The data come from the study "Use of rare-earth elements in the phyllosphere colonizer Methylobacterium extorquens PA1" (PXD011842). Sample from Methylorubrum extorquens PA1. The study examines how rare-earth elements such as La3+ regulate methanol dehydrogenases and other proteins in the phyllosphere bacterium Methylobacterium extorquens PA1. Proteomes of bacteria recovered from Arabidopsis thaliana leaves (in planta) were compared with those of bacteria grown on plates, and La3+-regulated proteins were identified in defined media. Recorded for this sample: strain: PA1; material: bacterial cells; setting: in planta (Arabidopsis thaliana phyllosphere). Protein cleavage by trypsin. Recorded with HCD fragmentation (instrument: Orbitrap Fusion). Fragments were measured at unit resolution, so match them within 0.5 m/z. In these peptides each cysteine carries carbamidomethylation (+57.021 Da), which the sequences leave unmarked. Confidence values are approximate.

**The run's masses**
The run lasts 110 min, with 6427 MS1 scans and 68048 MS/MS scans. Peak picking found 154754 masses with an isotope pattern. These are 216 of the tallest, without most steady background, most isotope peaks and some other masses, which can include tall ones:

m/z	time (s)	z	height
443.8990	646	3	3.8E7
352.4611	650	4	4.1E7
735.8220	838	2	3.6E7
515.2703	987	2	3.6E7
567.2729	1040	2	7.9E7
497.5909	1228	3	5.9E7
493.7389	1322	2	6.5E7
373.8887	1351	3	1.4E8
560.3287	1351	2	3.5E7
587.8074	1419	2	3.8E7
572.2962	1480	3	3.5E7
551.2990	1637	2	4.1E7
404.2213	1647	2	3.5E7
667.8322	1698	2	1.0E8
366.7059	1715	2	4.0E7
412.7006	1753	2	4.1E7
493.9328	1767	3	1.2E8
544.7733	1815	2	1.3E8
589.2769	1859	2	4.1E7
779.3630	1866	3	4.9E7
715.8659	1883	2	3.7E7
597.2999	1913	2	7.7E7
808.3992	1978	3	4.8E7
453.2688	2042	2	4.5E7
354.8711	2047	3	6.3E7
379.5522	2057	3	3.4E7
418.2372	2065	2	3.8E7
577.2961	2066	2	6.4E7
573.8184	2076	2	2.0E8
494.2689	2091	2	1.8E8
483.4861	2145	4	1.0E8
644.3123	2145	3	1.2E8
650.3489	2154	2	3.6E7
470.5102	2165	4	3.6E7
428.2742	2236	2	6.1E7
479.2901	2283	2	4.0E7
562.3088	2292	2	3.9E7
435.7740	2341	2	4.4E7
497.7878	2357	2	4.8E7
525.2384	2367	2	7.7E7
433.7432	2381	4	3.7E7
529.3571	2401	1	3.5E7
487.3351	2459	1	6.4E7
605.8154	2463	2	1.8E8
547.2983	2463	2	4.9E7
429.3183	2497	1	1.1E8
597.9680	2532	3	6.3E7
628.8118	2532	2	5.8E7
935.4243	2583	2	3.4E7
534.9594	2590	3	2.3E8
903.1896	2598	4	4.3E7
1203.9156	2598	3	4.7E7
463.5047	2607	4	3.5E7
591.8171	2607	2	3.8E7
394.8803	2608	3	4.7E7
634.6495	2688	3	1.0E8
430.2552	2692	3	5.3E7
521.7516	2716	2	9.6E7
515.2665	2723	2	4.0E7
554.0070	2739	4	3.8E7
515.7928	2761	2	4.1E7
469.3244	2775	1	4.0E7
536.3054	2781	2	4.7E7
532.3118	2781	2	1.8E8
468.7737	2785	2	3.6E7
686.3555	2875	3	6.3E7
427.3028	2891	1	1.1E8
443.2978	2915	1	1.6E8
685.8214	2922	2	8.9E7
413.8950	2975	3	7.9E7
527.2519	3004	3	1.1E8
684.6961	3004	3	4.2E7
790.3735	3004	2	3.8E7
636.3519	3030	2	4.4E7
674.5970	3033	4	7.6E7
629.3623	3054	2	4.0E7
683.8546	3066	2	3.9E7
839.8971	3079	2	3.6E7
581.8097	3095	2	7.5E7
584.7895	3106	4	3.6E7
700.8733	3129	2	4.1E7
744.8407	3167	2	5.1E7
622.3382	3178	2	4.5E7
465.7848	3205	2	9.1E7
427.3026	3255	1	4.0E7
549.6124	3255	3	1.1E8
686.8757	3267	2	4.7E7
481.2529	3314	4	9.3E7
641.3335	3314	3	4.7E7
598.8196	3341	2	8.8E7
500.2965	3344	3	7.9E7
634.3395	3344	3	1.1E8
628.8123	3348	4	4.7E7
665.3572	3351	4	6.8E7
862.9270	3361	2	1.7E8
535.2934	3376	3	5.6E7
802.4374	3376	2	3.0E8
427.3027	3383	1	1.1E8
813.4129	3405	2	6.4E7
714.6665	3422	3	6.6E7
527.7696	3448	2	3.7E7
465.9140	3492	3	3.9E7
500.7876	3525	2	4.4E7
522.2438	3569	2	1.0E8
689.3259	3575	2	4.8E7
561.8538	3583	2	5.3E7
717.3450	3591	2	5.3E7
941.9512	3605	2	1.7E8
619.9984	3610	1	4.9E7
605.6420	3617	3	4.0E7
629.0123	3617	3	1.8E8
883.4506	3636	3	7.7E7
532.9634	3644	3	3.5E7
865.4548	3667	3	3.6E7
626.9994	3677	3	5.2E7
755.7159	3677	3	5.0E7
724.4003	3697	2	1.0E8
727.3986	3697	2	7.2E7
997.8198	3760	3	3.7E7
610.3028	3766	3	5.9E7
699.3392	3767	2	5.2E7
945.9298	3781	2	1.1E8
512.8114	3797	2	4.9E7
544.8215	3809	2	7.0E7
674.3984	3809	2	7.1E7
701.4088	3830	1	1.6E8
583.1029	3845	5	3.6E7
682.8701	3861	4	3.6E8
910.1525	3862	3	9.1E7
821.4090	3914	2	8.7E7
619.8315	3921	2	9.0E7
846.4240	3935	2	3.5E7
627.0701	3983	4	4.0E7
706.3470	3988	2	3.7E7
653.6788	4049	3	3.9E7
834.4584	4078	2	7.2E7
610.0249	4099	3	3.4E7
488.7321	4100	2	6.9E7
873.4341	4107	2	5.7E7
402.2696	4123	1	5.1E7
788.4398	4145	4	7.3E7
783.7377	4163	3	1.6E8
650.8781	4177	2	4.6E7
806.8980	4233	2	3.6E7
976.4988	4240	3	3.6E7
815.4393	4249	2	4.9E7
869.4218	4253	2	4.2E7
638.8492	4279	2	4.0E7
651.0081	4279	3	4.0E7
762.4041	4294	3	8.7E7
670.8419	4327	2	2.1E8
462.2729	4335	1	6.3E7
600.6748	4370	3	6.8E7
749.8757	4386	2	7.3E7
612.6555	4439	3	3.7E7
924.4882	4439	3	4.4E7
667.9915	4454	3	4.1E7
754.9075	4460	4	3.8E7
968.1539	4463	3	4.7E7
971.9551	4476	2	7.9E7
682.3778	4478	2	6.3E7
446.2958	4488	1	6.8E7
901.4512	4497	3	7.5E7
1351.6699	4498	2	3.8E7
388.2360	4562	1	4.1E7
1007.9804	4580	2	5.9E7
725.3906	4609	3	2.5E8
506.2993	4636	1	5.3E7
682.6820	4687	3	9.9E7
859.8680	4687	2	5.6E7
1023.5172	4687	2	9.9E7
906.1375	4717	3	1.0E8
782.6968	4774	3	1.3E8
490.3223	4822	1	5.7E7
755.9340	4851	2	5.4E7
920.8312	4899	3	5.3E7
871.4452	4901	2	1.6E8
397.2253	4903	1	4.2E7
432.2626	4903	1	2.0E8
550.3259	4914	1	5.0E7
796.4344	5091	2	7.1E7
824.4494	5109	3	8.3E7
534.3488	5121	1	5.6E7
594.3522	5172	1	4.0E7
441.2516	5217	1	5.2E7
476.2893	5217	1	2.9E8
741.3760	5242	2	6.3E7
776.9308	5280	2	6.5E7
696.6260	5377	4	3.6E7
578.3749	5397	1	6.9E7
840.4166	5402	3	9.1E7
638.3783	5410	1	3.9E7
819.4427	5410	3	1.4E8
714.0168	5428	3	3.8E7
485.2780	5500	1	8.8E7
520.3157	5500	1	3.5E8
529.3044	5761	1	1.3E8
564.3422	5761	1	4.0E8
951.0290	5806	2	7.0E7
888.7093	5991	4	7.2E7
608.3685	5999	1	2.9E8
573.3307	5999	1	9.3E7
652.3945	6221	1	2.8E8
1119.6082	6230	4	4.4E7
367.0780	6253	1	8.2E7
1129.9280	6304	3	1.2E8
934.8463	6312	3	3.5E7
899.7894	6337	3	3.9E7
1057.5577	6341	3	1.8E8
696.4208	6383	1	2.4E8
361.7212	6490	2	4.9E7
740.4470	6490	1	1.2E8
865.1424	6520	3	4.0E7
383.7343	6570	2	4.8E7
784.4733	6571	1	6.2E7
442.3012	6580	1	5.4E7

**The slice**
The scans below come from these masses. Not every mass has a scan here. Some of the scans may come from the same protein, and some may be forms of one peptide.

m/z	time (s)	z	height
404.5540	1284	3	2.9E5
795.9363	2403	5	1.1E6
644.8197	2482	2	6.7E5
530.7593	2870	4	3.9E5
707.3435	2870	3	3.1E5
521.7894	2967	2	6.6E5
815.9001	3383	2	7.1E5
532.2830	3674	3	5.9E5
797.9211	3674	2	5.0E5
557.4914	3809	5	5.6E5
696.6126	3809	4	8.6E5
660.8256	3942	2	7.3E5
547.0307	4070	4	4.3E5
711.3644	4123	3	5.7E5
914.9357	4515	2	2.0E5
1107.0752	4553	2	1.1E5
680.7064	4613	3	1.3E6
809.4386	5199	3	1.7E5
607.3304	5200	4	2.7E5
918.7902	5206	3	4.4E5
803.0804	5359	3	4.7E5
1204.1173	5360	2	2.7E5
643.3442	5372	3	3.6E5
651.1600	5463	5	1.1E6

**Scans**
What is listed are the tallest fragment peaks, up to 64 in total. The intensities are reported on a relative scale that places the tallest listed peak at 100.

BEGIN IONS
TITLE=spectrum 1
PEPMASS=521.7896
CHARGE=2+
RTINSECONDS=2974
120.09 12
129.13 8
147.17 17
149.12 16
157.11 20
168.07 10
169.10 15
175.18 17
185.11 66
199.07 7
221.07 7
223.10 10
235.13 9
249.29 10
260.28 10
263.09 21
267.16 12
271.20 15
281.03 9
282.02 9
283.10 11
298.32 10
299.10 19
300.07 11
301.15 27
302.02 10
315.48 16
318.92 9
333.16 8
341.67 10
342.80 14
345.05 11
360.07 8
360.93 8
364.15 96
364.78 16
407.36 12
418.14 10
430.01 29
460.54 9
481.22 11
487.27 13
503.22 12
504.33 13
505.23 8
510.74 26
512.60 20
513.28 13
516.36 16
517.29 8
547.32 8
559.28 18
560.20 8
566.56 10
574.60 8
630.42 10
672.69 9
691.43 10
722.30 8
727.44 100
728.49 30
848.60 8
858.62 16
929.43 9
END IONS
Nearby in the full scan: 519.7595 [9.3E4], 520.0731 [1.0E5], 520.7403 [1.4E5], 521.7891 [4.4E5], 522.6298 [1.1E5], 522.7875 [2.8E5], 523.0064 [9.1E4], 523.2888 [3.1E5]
Putative peptide: IAMPAEIAAR (secure, 99%)
Protein: Peptidase M3 (BK022_06555, A0A1S1P7Z5, Methylorubrum extorquens)
Assignments:
  157.11 a2 or y1-H2O
  175.18 y1
  185.11 b2
  364.15 y7²⁺
  430.01 y8²⁺ or y4
  559.28 y5
  560.20 y5+i
  630.42 y6
  727.44 y7
  728.49 y7+i
  858.62 y8
  929.43 y9

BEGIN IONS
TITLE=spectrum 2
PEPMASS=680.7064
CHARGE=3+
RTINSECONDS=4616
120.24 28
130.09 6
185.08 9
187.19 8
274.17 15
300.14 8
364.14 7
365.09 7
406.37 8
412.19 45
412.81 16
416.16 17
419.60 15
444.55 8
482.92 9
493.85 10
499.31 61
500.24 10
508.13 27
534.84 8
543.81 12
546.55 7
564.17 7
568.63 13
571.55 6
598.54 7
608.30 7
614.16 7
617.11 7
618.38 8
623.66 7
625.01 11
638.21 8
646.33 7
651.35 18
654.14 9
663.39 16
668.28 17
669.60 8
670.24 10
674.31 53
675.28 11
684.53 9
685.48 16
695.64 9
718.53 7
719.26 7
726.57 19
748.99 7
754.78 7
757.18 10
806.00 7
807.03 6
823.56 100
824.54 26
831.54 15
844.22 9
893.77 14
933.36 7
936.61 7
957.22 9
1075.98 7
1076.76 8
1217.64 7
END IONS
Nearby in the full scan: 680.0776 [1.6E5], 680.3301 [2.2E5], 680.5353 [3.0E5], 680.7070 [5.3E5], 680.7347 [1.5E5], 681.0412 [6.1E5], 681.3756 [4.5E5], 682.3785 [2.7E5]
Putative peptide: SHAAGFIFTTALPPAVAAAAR (probable, 90%)
Protein: 5-aminolevulinate synthase (hemA, A0A1P8QV92, Methylorubrum extorquens)
Assignments:
  120.24 immonium F
  406.37 b5-H2O
  412.19 y9²⁺
  543.81 b11-H2O²⁺
  571.55 b6
  684.53 b7
  726.57 y8
  823.56 y9
  824.54 y9+i
  831.54 b8
  936.61 y10
  1217.64 b12

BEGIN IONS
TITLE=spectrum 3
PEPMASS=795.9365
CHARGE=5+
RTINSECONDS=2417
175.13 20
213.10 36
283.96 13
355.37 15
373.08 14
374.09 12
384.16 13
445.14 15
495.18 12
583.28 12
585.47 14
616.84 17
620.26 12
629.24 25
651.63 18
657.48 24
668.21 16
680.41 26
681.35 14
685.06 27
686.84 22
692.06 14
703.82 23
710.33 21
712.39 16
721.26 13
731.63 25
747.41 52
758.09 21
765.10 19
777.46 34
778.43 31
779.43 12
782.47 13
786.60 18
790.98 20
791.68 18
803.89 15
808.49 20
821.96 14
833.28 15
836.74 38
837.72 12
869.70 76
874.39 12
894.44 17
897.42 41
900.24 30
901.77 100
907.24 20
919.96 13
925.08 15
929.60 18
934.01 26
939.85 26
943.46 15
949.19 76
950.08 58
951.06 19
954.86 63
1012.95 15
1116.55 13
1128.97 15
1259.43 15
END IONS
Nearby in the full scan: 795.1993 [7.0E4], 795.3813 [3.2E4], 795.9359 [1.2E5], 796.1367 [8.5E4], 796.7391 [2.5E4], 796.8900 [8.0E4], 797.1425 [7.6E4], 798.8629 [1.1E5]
Putative peptide: unknown

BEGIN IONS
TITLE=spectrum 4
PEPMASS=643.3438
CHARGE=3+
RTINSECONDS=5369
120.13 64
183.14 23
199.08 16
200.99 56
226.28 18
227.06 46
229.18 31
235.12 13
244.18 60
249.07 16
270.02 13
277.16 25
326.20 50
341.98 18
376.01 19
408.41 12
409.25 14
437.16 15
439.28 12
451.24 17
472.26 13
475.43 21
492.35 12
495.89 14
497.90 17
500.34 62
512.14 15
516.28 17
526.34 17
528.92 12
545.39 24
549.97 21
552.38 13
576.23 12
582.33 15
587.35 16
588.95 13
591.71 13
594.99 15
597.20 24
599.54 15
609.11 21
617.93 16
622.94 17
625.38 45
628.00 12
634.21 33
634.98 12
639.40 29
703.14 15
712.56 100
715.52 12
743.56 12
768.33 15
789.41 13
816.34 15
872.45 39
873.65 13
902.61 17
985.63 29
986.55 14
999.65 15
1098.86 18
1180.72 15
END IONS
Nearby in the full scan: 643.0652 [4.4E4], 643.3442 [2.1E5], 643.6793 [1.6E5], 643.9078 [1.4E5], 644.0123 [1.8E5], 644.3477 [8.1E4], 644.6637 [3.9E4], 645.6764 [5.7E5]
Putative peptide: LDFEPEVILTSFHGVPK (secure, 99%)
Protein: Ferrochelatase (hemH, A0AAX3WL88, Methylorubrum extorquens)
Assignments:
  120.13 immonium F
  200.99 a2 or y4²⁺
  226.28 y2-H2O
  229.18 b2
  244.18 y2
  326.20 y3-NH3
  437.16 y8²⁺ or y12-H2O³⁺
  472.26 b8²⁺
  475.43 y13³⁺
  528.92 b9²⁺
  549.97 y10²⁺
  599.54 y11²⁺
  622.94 b11²⁺
  712.56 y13²⁺
  872.45 y8
  873.65 y8+i
  985.63 y9
  986.55 y9+i
  1098.86 y10

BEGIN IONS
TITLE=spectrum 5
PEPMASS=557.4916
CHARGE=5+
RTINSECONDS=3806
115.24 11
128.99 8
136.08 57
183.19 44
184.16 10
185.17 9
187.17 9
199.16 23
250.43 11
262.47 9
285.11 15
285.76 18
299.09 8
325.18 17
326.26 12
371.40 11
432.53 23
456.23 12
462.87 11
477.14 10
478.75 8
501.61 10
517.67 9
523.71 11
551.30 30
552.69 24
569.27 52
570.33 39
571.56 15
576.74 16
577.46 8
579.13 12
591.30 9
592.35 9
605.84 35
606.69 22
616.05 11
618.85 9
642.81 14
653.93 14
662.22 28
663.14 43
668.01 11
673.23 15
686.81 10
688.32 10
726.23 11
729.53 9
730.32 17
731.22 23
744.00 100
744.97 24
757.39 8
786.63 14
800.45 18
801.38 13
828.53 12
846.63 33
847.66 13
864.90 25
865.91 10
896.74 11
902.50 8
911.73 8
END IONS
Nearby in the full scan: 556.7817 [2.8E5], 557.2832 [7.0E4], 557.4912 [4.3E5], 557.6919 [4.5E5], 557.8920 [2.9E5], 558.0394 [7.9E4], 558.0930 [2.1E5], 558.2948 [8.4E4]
Putative peptide: AAADHLLEHHDIYIQPINYPTVPR (probable, 90%)
Protein: 5-aminolevulinate synthase (hemA, A0A1P8QV92, Methylorubrum extorquens)
Assignments:
  136.08 immonium Y
  371.40 y3
  551.30 a6 or y5-H2O
  569.27 y5
  605.84 b11²⁺
  731.22 y12²⁺
  744.00 b13²⁺
  800.45 b14²⁺
  846.63 y7
  847.66 y7+i

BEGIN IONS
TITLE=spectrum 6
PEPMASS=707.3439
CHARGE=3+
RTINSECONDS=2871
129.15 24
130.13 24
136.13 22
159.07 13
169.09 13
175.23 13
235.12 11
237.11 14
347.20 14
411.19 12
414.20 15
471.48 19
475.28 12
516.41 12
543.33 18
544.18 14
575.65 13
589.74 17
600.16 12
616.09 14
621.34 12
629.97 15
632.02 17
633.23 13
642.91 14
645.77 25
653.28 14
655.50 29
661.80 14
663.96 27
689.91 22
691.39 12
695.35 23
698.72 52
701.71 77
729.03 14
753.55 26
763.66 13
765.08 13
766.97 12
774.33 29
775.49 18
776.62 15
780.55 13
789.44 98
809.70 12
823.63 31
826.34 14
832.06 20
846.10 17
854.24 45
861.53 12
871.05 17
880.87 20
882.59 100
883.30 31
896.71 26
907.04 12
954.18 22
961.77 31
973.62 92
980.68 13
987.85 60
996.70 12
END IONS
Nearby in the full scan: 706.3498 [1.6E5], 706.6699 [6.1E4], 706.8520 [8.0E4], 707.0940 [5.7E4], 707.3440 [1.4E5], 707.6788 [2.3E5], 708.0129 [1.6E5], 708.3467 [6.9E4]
Putative peptide: GRDYASIWNNERDEGPLK (secure, 99%)
Protein: Ferrochelatase (hemH, A0AAX3WL88, Methylorubrum extorquens)
Assignments:
  129.15 y1-H2O
  130.13 y1-NH3
  136.13 immonium Y
  159.07 immonium W
  414.20 y4
  475.28 b8²⁺ or b4-NH3
  543.33 y5
  701.71 precursor-H2O³⁺
  789.44 b13²⁺
  854.24 b14²⁺
  882.59 b15²⁺
  896.71 y15²⁺
  954.18 y16²⁺
  987.85 b17²⁺

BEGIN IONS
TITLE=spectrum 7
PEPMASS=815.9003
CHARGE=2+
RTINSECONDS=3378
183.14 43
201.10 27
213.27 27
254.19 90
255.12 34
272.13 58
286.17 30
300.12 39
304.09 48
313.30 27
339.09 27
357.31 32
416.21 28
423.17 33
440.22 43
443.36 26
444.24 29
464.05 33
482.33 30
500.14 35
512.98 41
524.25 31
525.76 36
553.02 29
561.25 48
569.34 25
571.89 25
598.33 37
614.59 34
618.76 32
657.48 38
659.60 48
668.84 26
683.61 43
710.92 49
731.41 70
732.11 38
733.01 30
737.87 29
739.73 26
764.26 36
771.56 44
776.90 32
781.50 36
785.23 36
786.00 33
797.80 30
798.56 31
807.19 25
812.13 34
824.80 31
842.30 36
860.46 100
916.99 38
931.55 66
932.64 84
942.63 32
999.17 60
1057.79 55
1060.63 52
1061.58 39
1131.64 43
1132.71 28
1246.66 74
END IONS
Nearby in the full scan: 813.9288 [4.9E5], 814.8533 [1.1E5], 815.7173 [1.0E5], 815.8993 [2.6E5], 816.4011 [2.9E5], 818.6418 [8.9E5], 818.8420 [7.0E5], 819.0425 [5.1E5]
Putative peptide: LSAIDAEAEGLGAEER (secure, 99%)
Protein: Peptidase M3 (BK022_06555, A0A1S1P7Z5, Methylorubrum extorquens)
Assignments:
  183.14 b2-H2O
  201.10 b2
  254.19 b3-H2O
  272.13 b3
  286.17 y2-H2O
  304.09 y2
  416.21 y3-NH3
  482.33 b5-H2O
  500.14 b5
  561.25 y5
  731.41 y7
  771.56 b8
  807.19 precursor-H2O²⁺
  860.46 y8
  931.55 y9
  1060.63 y10
  1061.58 y10+i
  1131.64 y11
  1132.71 y11+i
  1246.66 y12

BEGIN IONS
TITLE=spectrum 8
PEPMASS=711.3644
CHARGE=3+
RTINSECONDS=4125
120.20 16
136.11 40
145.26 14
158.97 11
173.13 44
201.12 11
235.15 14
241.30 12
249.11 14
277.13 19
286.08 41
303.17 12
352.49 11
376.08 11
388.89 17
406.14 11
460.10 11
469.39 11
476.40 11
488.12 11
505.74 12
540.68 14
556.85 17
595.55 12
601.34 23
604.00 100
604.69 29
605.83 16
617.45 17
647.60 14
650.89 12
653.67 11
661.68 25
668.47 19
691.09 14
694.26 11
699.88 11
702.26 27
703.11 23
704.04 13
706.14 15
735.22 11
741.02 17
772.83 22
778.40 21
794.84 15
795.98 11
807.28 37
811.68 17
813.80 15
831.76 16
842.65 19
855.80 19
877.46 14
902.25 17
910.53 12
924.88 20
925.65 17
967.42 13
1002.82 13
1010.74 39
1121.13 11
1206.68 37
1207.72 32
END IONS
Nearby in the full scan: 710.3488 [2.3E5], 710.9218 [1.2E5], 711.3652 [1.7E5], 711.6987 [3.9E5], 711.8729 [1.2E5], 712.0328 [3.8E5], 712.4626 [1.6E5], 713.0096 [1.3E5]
Putative peptide: TALYAGSFDPVTNGHLDVVR (secure, 99%)
Protein: Phosphopantetheine adenylyltransferase (coaD, A0A1S1P3D3, Methylorubrum extorquens)
Assignments:
  120.20 immonium F
  136.11 immonium Y
  173.13 b2
  286.08 b3
  601.34 y5
  604.00 y11²⁺
  661.68 y12²⁺
  735.22 y13²⁺
  778.40 y14²⁺ or y7-NH3
  807.28 y15²⁺
  842.65 y16²⁺
  1010.74 y9
  1206.68 y11
  1207.72 y11+i

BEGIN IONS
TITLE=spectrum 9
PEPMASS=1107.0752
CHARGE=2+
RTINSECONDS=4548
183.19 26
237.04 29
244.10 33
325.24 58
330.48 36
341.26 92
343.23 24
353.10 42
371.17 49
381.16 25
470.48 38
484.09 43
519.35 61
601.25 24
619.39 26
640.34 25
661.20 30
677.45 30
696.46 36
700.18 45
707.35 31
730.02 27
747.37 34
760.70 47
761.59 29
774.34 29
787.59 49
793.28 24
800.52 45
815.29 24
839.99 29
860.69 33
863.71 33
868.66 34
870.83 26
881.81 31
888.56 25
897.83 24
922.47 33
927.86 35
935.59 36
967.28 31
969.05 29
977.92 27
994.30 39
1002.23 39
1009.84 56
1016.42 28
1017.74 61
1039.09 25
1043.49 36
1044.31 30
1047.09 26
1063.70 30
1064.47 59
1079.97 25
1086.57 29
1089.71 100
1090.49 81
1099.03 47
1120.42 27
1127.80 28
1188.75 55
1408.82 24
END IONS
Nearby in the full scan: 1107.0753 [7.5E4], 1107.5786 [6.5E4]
Putative peptide: EAGLVFTSGYVSNQAGISTIAK (probable, 90%)
Protein: 5-aminolevulinate synthase (hemA, A0A1P8QV92, Methylorubrum extorquens)
Assignments:
  183.19 b2-H2O
  343.23 a4
  371.17 b4
  470.48 b5
  519.35 y5
  760.70 y8
  761.59 y8+i
  888.56 y9
  1089.71 y11
  1188.75 y12
  1408.82 y14

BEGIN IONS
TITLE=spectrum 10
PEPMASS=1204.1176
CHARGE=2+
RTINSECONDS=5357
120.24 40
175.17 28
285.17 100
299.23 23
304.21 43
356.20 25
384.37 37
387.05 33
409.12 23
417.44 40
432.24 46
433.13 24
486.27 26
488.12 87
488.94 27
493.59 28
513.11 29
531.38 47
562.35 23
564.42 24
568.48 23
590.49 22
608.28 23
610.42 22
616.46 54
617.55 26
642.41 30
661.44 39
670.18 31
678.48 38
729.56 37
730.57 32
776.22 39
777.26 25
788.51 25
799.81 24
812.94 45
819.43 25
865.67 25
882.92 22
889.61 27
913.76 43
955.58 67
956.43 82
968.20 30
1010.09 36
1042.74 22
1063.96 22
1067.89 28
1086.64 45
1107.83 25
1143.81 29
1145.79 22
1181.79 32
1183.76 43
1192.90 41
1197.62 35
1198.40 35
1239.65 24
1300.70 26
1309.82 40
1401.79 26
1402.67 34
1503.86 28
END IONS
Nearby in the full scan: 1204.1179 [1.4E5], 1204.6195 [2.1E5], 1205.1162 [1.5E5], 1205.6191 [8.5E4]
Putative peptide: VANVFFNLTGSNTSPELQAIER (secure, 99%)
Protein: Peptidase M3 (BK022_06555, A0A1S1P7Z5, Methylorubrum extorquens)
Assignments:
  120.24 immonium F
  175.17 y1
  285.17 b3
  304.21 y2
  384.37 b4
  417.44 y3
  531.38 b5
  616.46 y5
  617.55 y5+i
  661.44 b6-NH3
  678.48 b6
  729.56 y6
  865.67 y16²⁺
  955.58 y8
  1042.74 y9
  1143.81 y10
  1145.79 y21-H2O²⁺
  1239.65 y11-H2O
  1401.79 y13

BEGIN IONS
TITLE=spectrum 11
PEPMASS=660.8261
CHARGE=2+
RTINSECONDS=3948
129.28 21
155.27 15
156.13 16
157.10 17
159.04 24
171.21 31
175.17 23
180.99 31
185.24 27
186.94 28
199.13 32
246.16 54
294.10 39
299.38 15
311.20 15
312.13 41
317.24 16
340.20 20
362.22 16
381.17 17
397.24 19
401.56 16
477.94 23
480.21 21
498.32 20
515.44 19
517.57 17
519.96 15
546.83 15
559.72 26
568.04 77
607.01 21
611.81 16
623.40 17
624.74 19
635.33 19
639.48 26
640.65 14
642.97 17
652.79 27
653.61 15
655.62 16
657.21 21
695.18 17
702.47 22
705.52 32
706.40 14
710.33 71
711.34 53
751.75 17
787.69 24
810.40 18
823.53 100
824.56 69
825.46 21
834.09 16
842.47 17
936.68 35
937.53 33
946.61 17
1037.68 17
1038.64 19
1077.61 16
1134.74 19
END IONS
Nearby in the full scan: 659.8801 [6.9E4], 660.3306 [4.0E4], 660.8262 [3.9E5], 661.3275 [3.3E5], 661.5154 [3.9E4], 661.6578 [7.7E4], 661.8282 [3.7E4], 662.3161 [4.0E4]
Putative peptide: GEPTLLSFDDAR (secure, 99%)
Protein: Peptidase M3 (BK022_06555, A0A1S1P7Z5, Methylorubrum extorquens)
Assignments:
  157.10 y1-H2O
  159.04 a2
  175.17 y1
  186.94 b2
  246.16 y2
  480.21 b5-H2O
  498.32 b5
  568.04 y10²⁺
  623.40 y5
  710.33 y6
  823.53 y7
  936.68 y8
  1037.68 y9
  1134.74 y10

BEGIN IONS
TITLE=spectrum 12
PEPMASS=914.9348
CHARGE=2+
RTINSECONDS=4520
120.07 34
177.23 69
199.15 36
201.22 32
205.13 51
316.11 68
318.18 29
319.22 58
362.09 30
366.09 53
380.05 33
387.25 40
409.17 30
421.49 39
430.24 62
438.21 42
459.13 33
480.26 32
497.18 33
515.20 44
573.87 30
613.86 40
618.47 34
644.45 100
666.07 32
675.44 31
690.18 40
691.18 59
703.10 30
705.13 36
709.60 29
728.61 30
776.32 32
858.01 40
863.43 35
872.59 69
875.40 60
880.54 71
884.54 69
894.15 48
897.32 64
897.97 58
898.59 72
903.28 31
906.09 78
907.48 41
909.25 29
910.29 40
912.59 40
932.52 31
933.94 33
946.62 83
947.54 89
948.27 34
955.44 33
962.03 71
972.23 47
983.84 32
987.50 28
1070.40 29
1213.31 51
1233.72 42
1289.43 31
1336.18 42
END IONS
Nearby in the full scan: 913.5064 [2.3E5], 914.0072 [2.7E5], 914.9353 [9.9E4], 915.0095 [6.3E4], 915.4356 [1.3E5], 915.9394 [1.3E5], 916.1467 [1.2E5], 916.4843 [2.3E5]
Putative peptide: GFLSYDTVANANWASGR (probable, 90%)
Protein: Phage major capsid protein (KEC54_08325, A0AAX3WIW1, Methylorubrum extorquens)
Assignments:
  120.07 immonium F
  177.23 a2
  205.13 b2
  318.18 b3
  319.22 y3
  387.25 b4-H2O
  438.21 y8²⁺
  573.87 y11²⁺
  690.18 y6
  875.40 y8
  906.09 precursor-H2O²⁺
  946.62 y9

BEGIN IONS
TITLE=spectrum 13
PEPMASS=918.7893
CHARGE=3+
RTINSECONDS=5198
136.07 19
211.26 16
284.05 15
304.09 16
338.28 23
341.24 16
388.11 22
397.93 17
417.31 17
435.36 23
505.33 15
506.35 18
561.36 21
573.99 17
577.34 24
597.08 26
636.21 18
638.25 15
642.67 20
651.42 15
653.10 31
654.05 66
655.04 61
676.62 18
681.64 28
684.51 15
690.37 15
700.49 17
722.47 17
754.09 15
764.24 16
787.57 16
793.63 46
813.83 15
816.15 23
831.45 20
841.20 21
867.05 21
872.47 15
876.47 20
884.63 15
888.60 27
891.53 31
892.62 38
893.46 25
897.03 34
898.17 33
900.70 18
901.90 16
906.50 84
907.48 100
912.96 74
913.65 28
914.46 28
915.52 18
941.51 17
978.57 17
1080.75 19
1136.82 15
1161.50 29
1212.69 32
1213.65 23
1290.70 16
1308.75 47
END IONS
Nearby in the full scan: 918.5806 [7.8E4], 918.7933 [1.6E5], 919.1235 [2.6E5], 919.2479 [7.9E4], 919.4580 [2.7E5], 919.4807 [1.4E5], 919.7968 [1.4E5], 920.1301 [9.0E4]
Putative peptide: AHEAEIAAIVGNEAAPTFANTVAAMER (secure, 99%)
Protein: Peptidase M3 (BK022_06555, A0A1S1P7Z5, Methylorubrum extorquens)
Assignments:
  304.09 y2
  338.28 b3
  417.31 y3-H2O
  435.36 y3
  506.35 y4
  577.34 y5
  651.42 b6
  653.10 b13²⁺
  676.62 y6
  722.47 b7
  793.63 b8
  891.53 y8
  897.03 b18²⁺
  906.50 b9
  912.96 precursor-H2O³⁺
  1080.75 b22-H2O²⁺
  1290.70 b26²⁺ or y12-NH3

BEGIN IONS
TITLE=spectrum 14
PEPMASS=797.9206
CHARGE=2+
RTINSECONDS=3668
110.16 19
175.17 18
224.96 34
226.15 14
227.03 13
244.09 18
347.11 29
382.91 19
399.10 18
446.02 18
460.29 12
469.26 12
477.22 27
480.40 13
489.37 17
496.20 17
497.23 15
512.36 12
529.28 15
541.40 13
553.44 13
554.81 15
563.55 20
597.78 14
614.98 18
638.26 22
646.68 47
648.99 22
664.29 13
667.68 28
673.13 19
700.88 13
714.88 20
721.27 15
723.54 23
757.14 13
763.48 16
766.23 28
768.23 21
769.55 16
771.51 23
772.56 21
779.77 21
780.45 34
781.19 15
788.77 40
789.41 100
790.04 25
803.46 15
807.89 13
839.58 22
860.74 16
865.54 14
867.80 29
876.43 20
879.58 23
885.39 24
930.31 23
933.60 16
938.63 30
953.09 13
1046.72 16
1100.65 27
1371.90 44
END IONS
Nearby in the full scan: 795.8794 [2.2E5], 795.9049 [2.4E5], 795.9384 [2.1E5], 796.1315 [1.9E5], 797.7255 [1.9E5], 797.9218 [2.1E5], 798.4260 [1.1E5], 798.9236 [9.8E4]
Putative peptide: HSSAITLNPELWAR (secure, 99%)
Protein: Peptidase M3 (BK022_06555, A0A1S1P7Z5, Methylorubrum extorquens)
Assignments:
  175.17 y1
  224.96 b2
  382.91 b4
  496.20 b5
  771.51 y6
  788.77 precursor-H2O²⁺
  885.39 y7

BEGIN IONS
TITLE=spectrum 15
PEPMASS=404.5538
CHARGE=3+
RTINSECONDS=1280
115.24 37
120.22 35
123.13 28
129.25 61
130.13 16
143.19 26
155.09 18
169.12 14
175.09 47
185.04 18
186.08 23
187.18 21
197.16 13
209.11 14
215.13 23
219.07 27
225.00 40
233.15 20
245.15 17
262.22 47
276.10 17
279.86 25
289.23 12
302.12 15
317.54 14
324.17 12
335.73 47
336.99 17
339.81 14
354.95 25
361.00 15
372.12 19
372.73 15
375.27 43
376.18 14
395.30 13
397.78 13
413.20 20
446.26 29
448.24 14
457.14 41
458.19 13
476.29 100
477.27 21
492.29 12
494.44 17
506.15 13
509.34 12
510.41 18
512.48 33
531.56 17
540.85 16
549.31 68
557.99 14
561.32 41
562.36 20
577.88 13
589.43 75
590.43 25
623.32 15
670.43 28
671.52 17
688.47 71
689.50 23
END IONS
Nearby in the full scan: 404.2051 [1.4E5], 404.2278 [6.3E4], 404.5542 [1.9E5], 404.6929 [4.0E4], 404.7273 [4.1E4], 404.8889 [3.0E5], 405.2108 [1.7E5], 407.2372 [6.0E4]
Putative peptide: GGGQSHVITLSR (secure, 99%)
Protein: Peptidase M3 (BK022_06555, A0A1S1P7Z5, Methylorubrum extorquens)
Assignments:
  175.09 y1
  245.15 y2-NH3
  262.22 y2
  375.27 y3
  376.18 y3+i
  413.20 y7²⁺
  457.14 y8²⁺
  476.29 y4
  477.27 y4+i
  549.31 y10²⁺
  577.88 y11²⁺
  589.43 y5
  590.43 y5+i
  623.32 b7
  688.47 y6
  689.50 y6+i

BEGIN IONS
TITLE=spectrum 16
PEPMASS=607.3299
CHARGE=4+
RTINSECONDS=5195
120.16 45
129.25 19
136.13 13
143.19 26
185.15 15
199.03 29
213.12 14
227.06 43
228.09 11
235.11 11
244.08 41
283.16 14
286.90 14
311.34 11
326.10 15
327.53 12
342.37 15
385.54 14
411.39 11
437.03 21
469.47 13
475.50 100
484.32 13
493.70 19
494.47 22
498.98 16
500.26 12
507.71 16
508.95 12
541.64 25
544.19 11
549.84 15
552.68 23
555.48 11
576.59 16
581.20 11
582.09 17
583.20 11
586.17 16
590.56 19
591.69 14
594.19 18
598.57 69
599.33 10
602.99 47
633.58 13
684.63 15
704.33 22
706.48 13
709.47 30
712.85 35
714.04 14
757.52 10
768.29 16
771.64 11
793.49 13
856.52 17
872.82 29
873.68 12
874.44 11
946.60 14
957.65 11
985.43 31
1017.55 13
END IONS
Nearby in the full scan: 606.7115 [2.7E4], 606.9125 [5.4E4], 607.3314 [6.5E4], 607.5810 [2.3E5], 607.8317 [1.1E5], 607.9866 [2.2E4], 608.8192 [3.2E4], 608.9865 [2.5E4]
Against scan 4, the neutral mass is about 498.28 Da heavier. The peaks in common include that scan's y2, y9, y10²⁺, y13²⁺ and y13³⁺.
Putative peptide: EGLAKLDFEPEVILTSFHGVPK (secure, 99%)
Protein: Ferrochelatase (hemH, A0AAX3WL88, Methylorubrum extorquens)
Assignments:
  120.16 immonium F
  227.06 y2-NH3
  244.08 y2
  326.10 y3-NH3
  475.50 y13³⁺
  549.84 y10²⁺
  602.99 precursor-H2O⁴⁺
  709.47 b7-H2O or y19³⁺
  712.85 y13²⁺
  985.43 y9

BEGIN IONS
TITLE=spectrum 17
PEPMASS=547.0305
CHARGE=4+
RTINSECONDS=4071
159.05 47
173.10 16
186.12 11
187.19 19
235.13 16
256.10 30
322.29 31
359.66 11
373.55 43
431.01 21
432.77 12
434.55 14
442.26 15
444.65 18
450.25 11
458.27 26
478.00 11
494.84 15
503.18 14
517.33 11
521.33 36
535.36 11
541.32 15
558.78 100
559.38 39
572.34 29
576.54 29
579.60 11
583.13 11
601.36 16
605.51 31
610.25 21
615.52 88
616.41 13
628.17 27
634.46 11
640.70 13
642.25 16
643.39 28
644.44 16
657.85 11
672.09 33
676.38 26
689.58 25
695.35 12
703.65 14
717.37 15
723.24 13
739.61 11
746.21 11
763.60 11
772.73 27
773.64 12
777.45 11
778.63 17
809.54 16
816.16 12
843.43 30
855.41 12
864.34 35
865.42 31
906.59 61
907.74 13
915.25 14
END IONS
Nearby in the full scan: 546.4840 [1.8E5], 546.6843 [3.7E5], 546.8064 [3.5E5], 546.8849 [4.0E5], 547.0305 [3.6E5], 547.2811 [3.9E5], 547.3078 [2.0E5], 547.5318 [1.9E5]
Putative peptide: HNDLEHLEQLLAEAGDRPK (probable, 90%)
Protein: 5-aminolevulinate synthase (hemA, A0A1P8QV92, Methylorubrum extorquens)
Assignments:
  235.13 b2-NH3
  322.29 y6²⁺
  494.84 b8²⁺
  535.36 y10²⁺
  558.78 b9²⁺
  572.34 y5
  615.52 b10²⁺
  643.39 y6
  672.09 b11²⁺
  746.21 b6
  843.43 y8

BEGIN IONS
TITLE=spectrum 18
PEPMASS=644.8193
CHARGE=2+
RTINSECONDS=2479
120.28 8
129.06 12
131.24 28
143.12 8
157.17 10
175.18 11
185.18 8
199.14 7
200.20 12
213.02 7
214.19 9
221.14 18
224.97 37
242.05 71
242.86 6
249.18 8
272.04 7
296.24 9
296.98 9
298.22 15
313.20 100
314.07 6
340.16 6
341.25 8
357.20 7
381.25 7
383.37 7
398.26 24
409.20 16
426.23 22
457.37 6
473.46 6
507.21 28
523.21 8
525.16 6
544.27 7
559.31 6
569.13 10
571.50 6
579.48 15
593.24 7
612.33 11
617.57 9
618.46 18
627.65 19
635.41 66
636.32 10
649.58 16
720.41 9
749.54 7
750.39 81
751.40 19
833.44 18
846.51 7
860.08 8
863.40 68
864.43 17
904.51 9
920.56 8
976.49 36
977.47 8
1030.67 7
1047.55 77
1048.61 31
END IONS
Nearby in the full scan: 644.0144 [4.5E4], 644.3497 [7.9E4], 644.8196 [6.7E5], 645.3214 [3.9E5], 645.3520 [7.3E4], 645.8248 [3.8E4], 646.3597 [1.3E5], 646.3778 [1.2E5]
Putative peptide: IQALLDQGCDR (secure, 99%)
Protein: Ferrochelatase (hemH, A0AAX3WL88, Methylorubrum extorquens)
Assignments:
  157.17 y1-H2O
  175.18 y1
  214.19 a2
  242.05 b2
  296.24 b3-NH3
  313.20 b3
  398.26 a4
  409.20 b4-NH3
  426.23 b4
  507.21 y4
  579.48 y10-H2O²⁺
  635.41 y5
  636.32 y5+i
  750.39 y6
  751.40 y6+i
  846.51 y7-NH3
  863.40 y7
  864.43 y7+i
  976.49 y8
  977.47 y8+i
  1047.55 y9
  1048.61 y9+i

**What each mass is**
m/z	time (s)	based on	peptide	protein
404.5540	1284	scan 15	GGGQSHVITLSR	Peptidase M3 (A0A1S1P7Z5)
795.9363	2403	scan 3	unassigned	-
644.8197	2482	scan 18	IQALLDQGCDR	hemH
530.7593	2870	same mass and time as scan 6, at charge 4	GRDYASIWNNERDEGPLK	hemH
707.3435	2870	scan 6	GRDYASIWNNERDEGPLK	hemH
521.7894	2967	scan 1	IAMPAEIAAR	Peptidase M3 (A0A1S1P7Z5)
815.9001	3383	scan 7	LSAIDAEAEGLGAEER	Peptidase M3 (A0A1S1P7Z5)
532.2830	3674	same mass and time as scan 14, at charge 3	HSSAITLNPELWAR	Peptidase M3 (A0A1S1P7Z5)
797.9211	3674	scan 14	HSSAITLNPELWAR	Peptidase M3 (A0A1S1P7Z5)
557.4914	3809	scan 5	AAADHLLEHHDIYIQPINYPTVPR	hemA
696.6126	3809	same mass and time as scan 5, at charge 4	AAADHLLEHHDIYIQPINYPTVPR	hemA
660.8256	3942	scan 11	GEPTLLSFDDAR	Peptidase M3 (A0A1S1P7Z5)
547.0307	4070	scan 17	HNDLEHLEQLLAEAGDRPK	hemA
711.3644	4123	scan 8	TALYAGSFDPVTNGHLDVVR	coaD
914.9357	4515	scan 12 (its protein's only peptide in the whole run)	GFLSYDTVANANWASGR	Phage major capsid protein (A0AAX3WIW1) (rests on one peptide)
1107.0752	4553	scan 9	EAGLVFTSGYVSNQAGISTIAK	hemA
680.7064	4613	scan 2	SHAAGFIFTTALPPAVAAAAR	hemA
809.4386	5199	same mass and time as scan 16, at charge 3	EGLAKLDFEPEVILTSFHGVPK	hemH
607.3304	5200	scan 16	EGLAKLDFEPEVILTSFHGVPK	hemH
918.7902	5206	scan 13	AHEAEIAAIVGNEAAPTFANTVAAMER	Peptidase M3 (A0A1S1P7Z5)
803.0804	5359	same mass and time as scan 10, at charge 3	VANVFFNLTGSNTSPELQAIER	Peptidase M3 (A0A1S1P7Z5)
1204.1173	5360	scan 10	VANVFFNLTGSNTSPELQAIER	Peptidase M3 (A0A1S1P7Z5)
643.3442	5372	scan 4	LDFEPEVILTSFHGVPK	hemH
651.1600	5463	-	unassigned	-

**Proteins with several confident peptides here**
- Scans 1, 7, 10, 11, 13, 14 and 15: 7 peptides of Peptidase M3 (BK022_06555, A0A1S1P7Z5, Methylorubrum extorquens). These scans cover residues 57-83, 91-112, 121-150, 229-240, 472-483 and 601-610 of its 699 residues.
- Scans 2, 5, 9 and 17: 4 peptides of 5-aminolevulinate synthase (hemA, A0A1P8QV92, Methylorubrum extorquens). These scans cover residues 158-179, 212-230, 319-339 and 393-416 of its 462 residues.
- Scans 4, 6, 16 and 18: 4 peptides of Ferrochelatase (hemH, A0AAX3WL88, Methylorubrum extorquens). These scans cover residues 90-107, 142-152 and 209-230 of its 356 residues.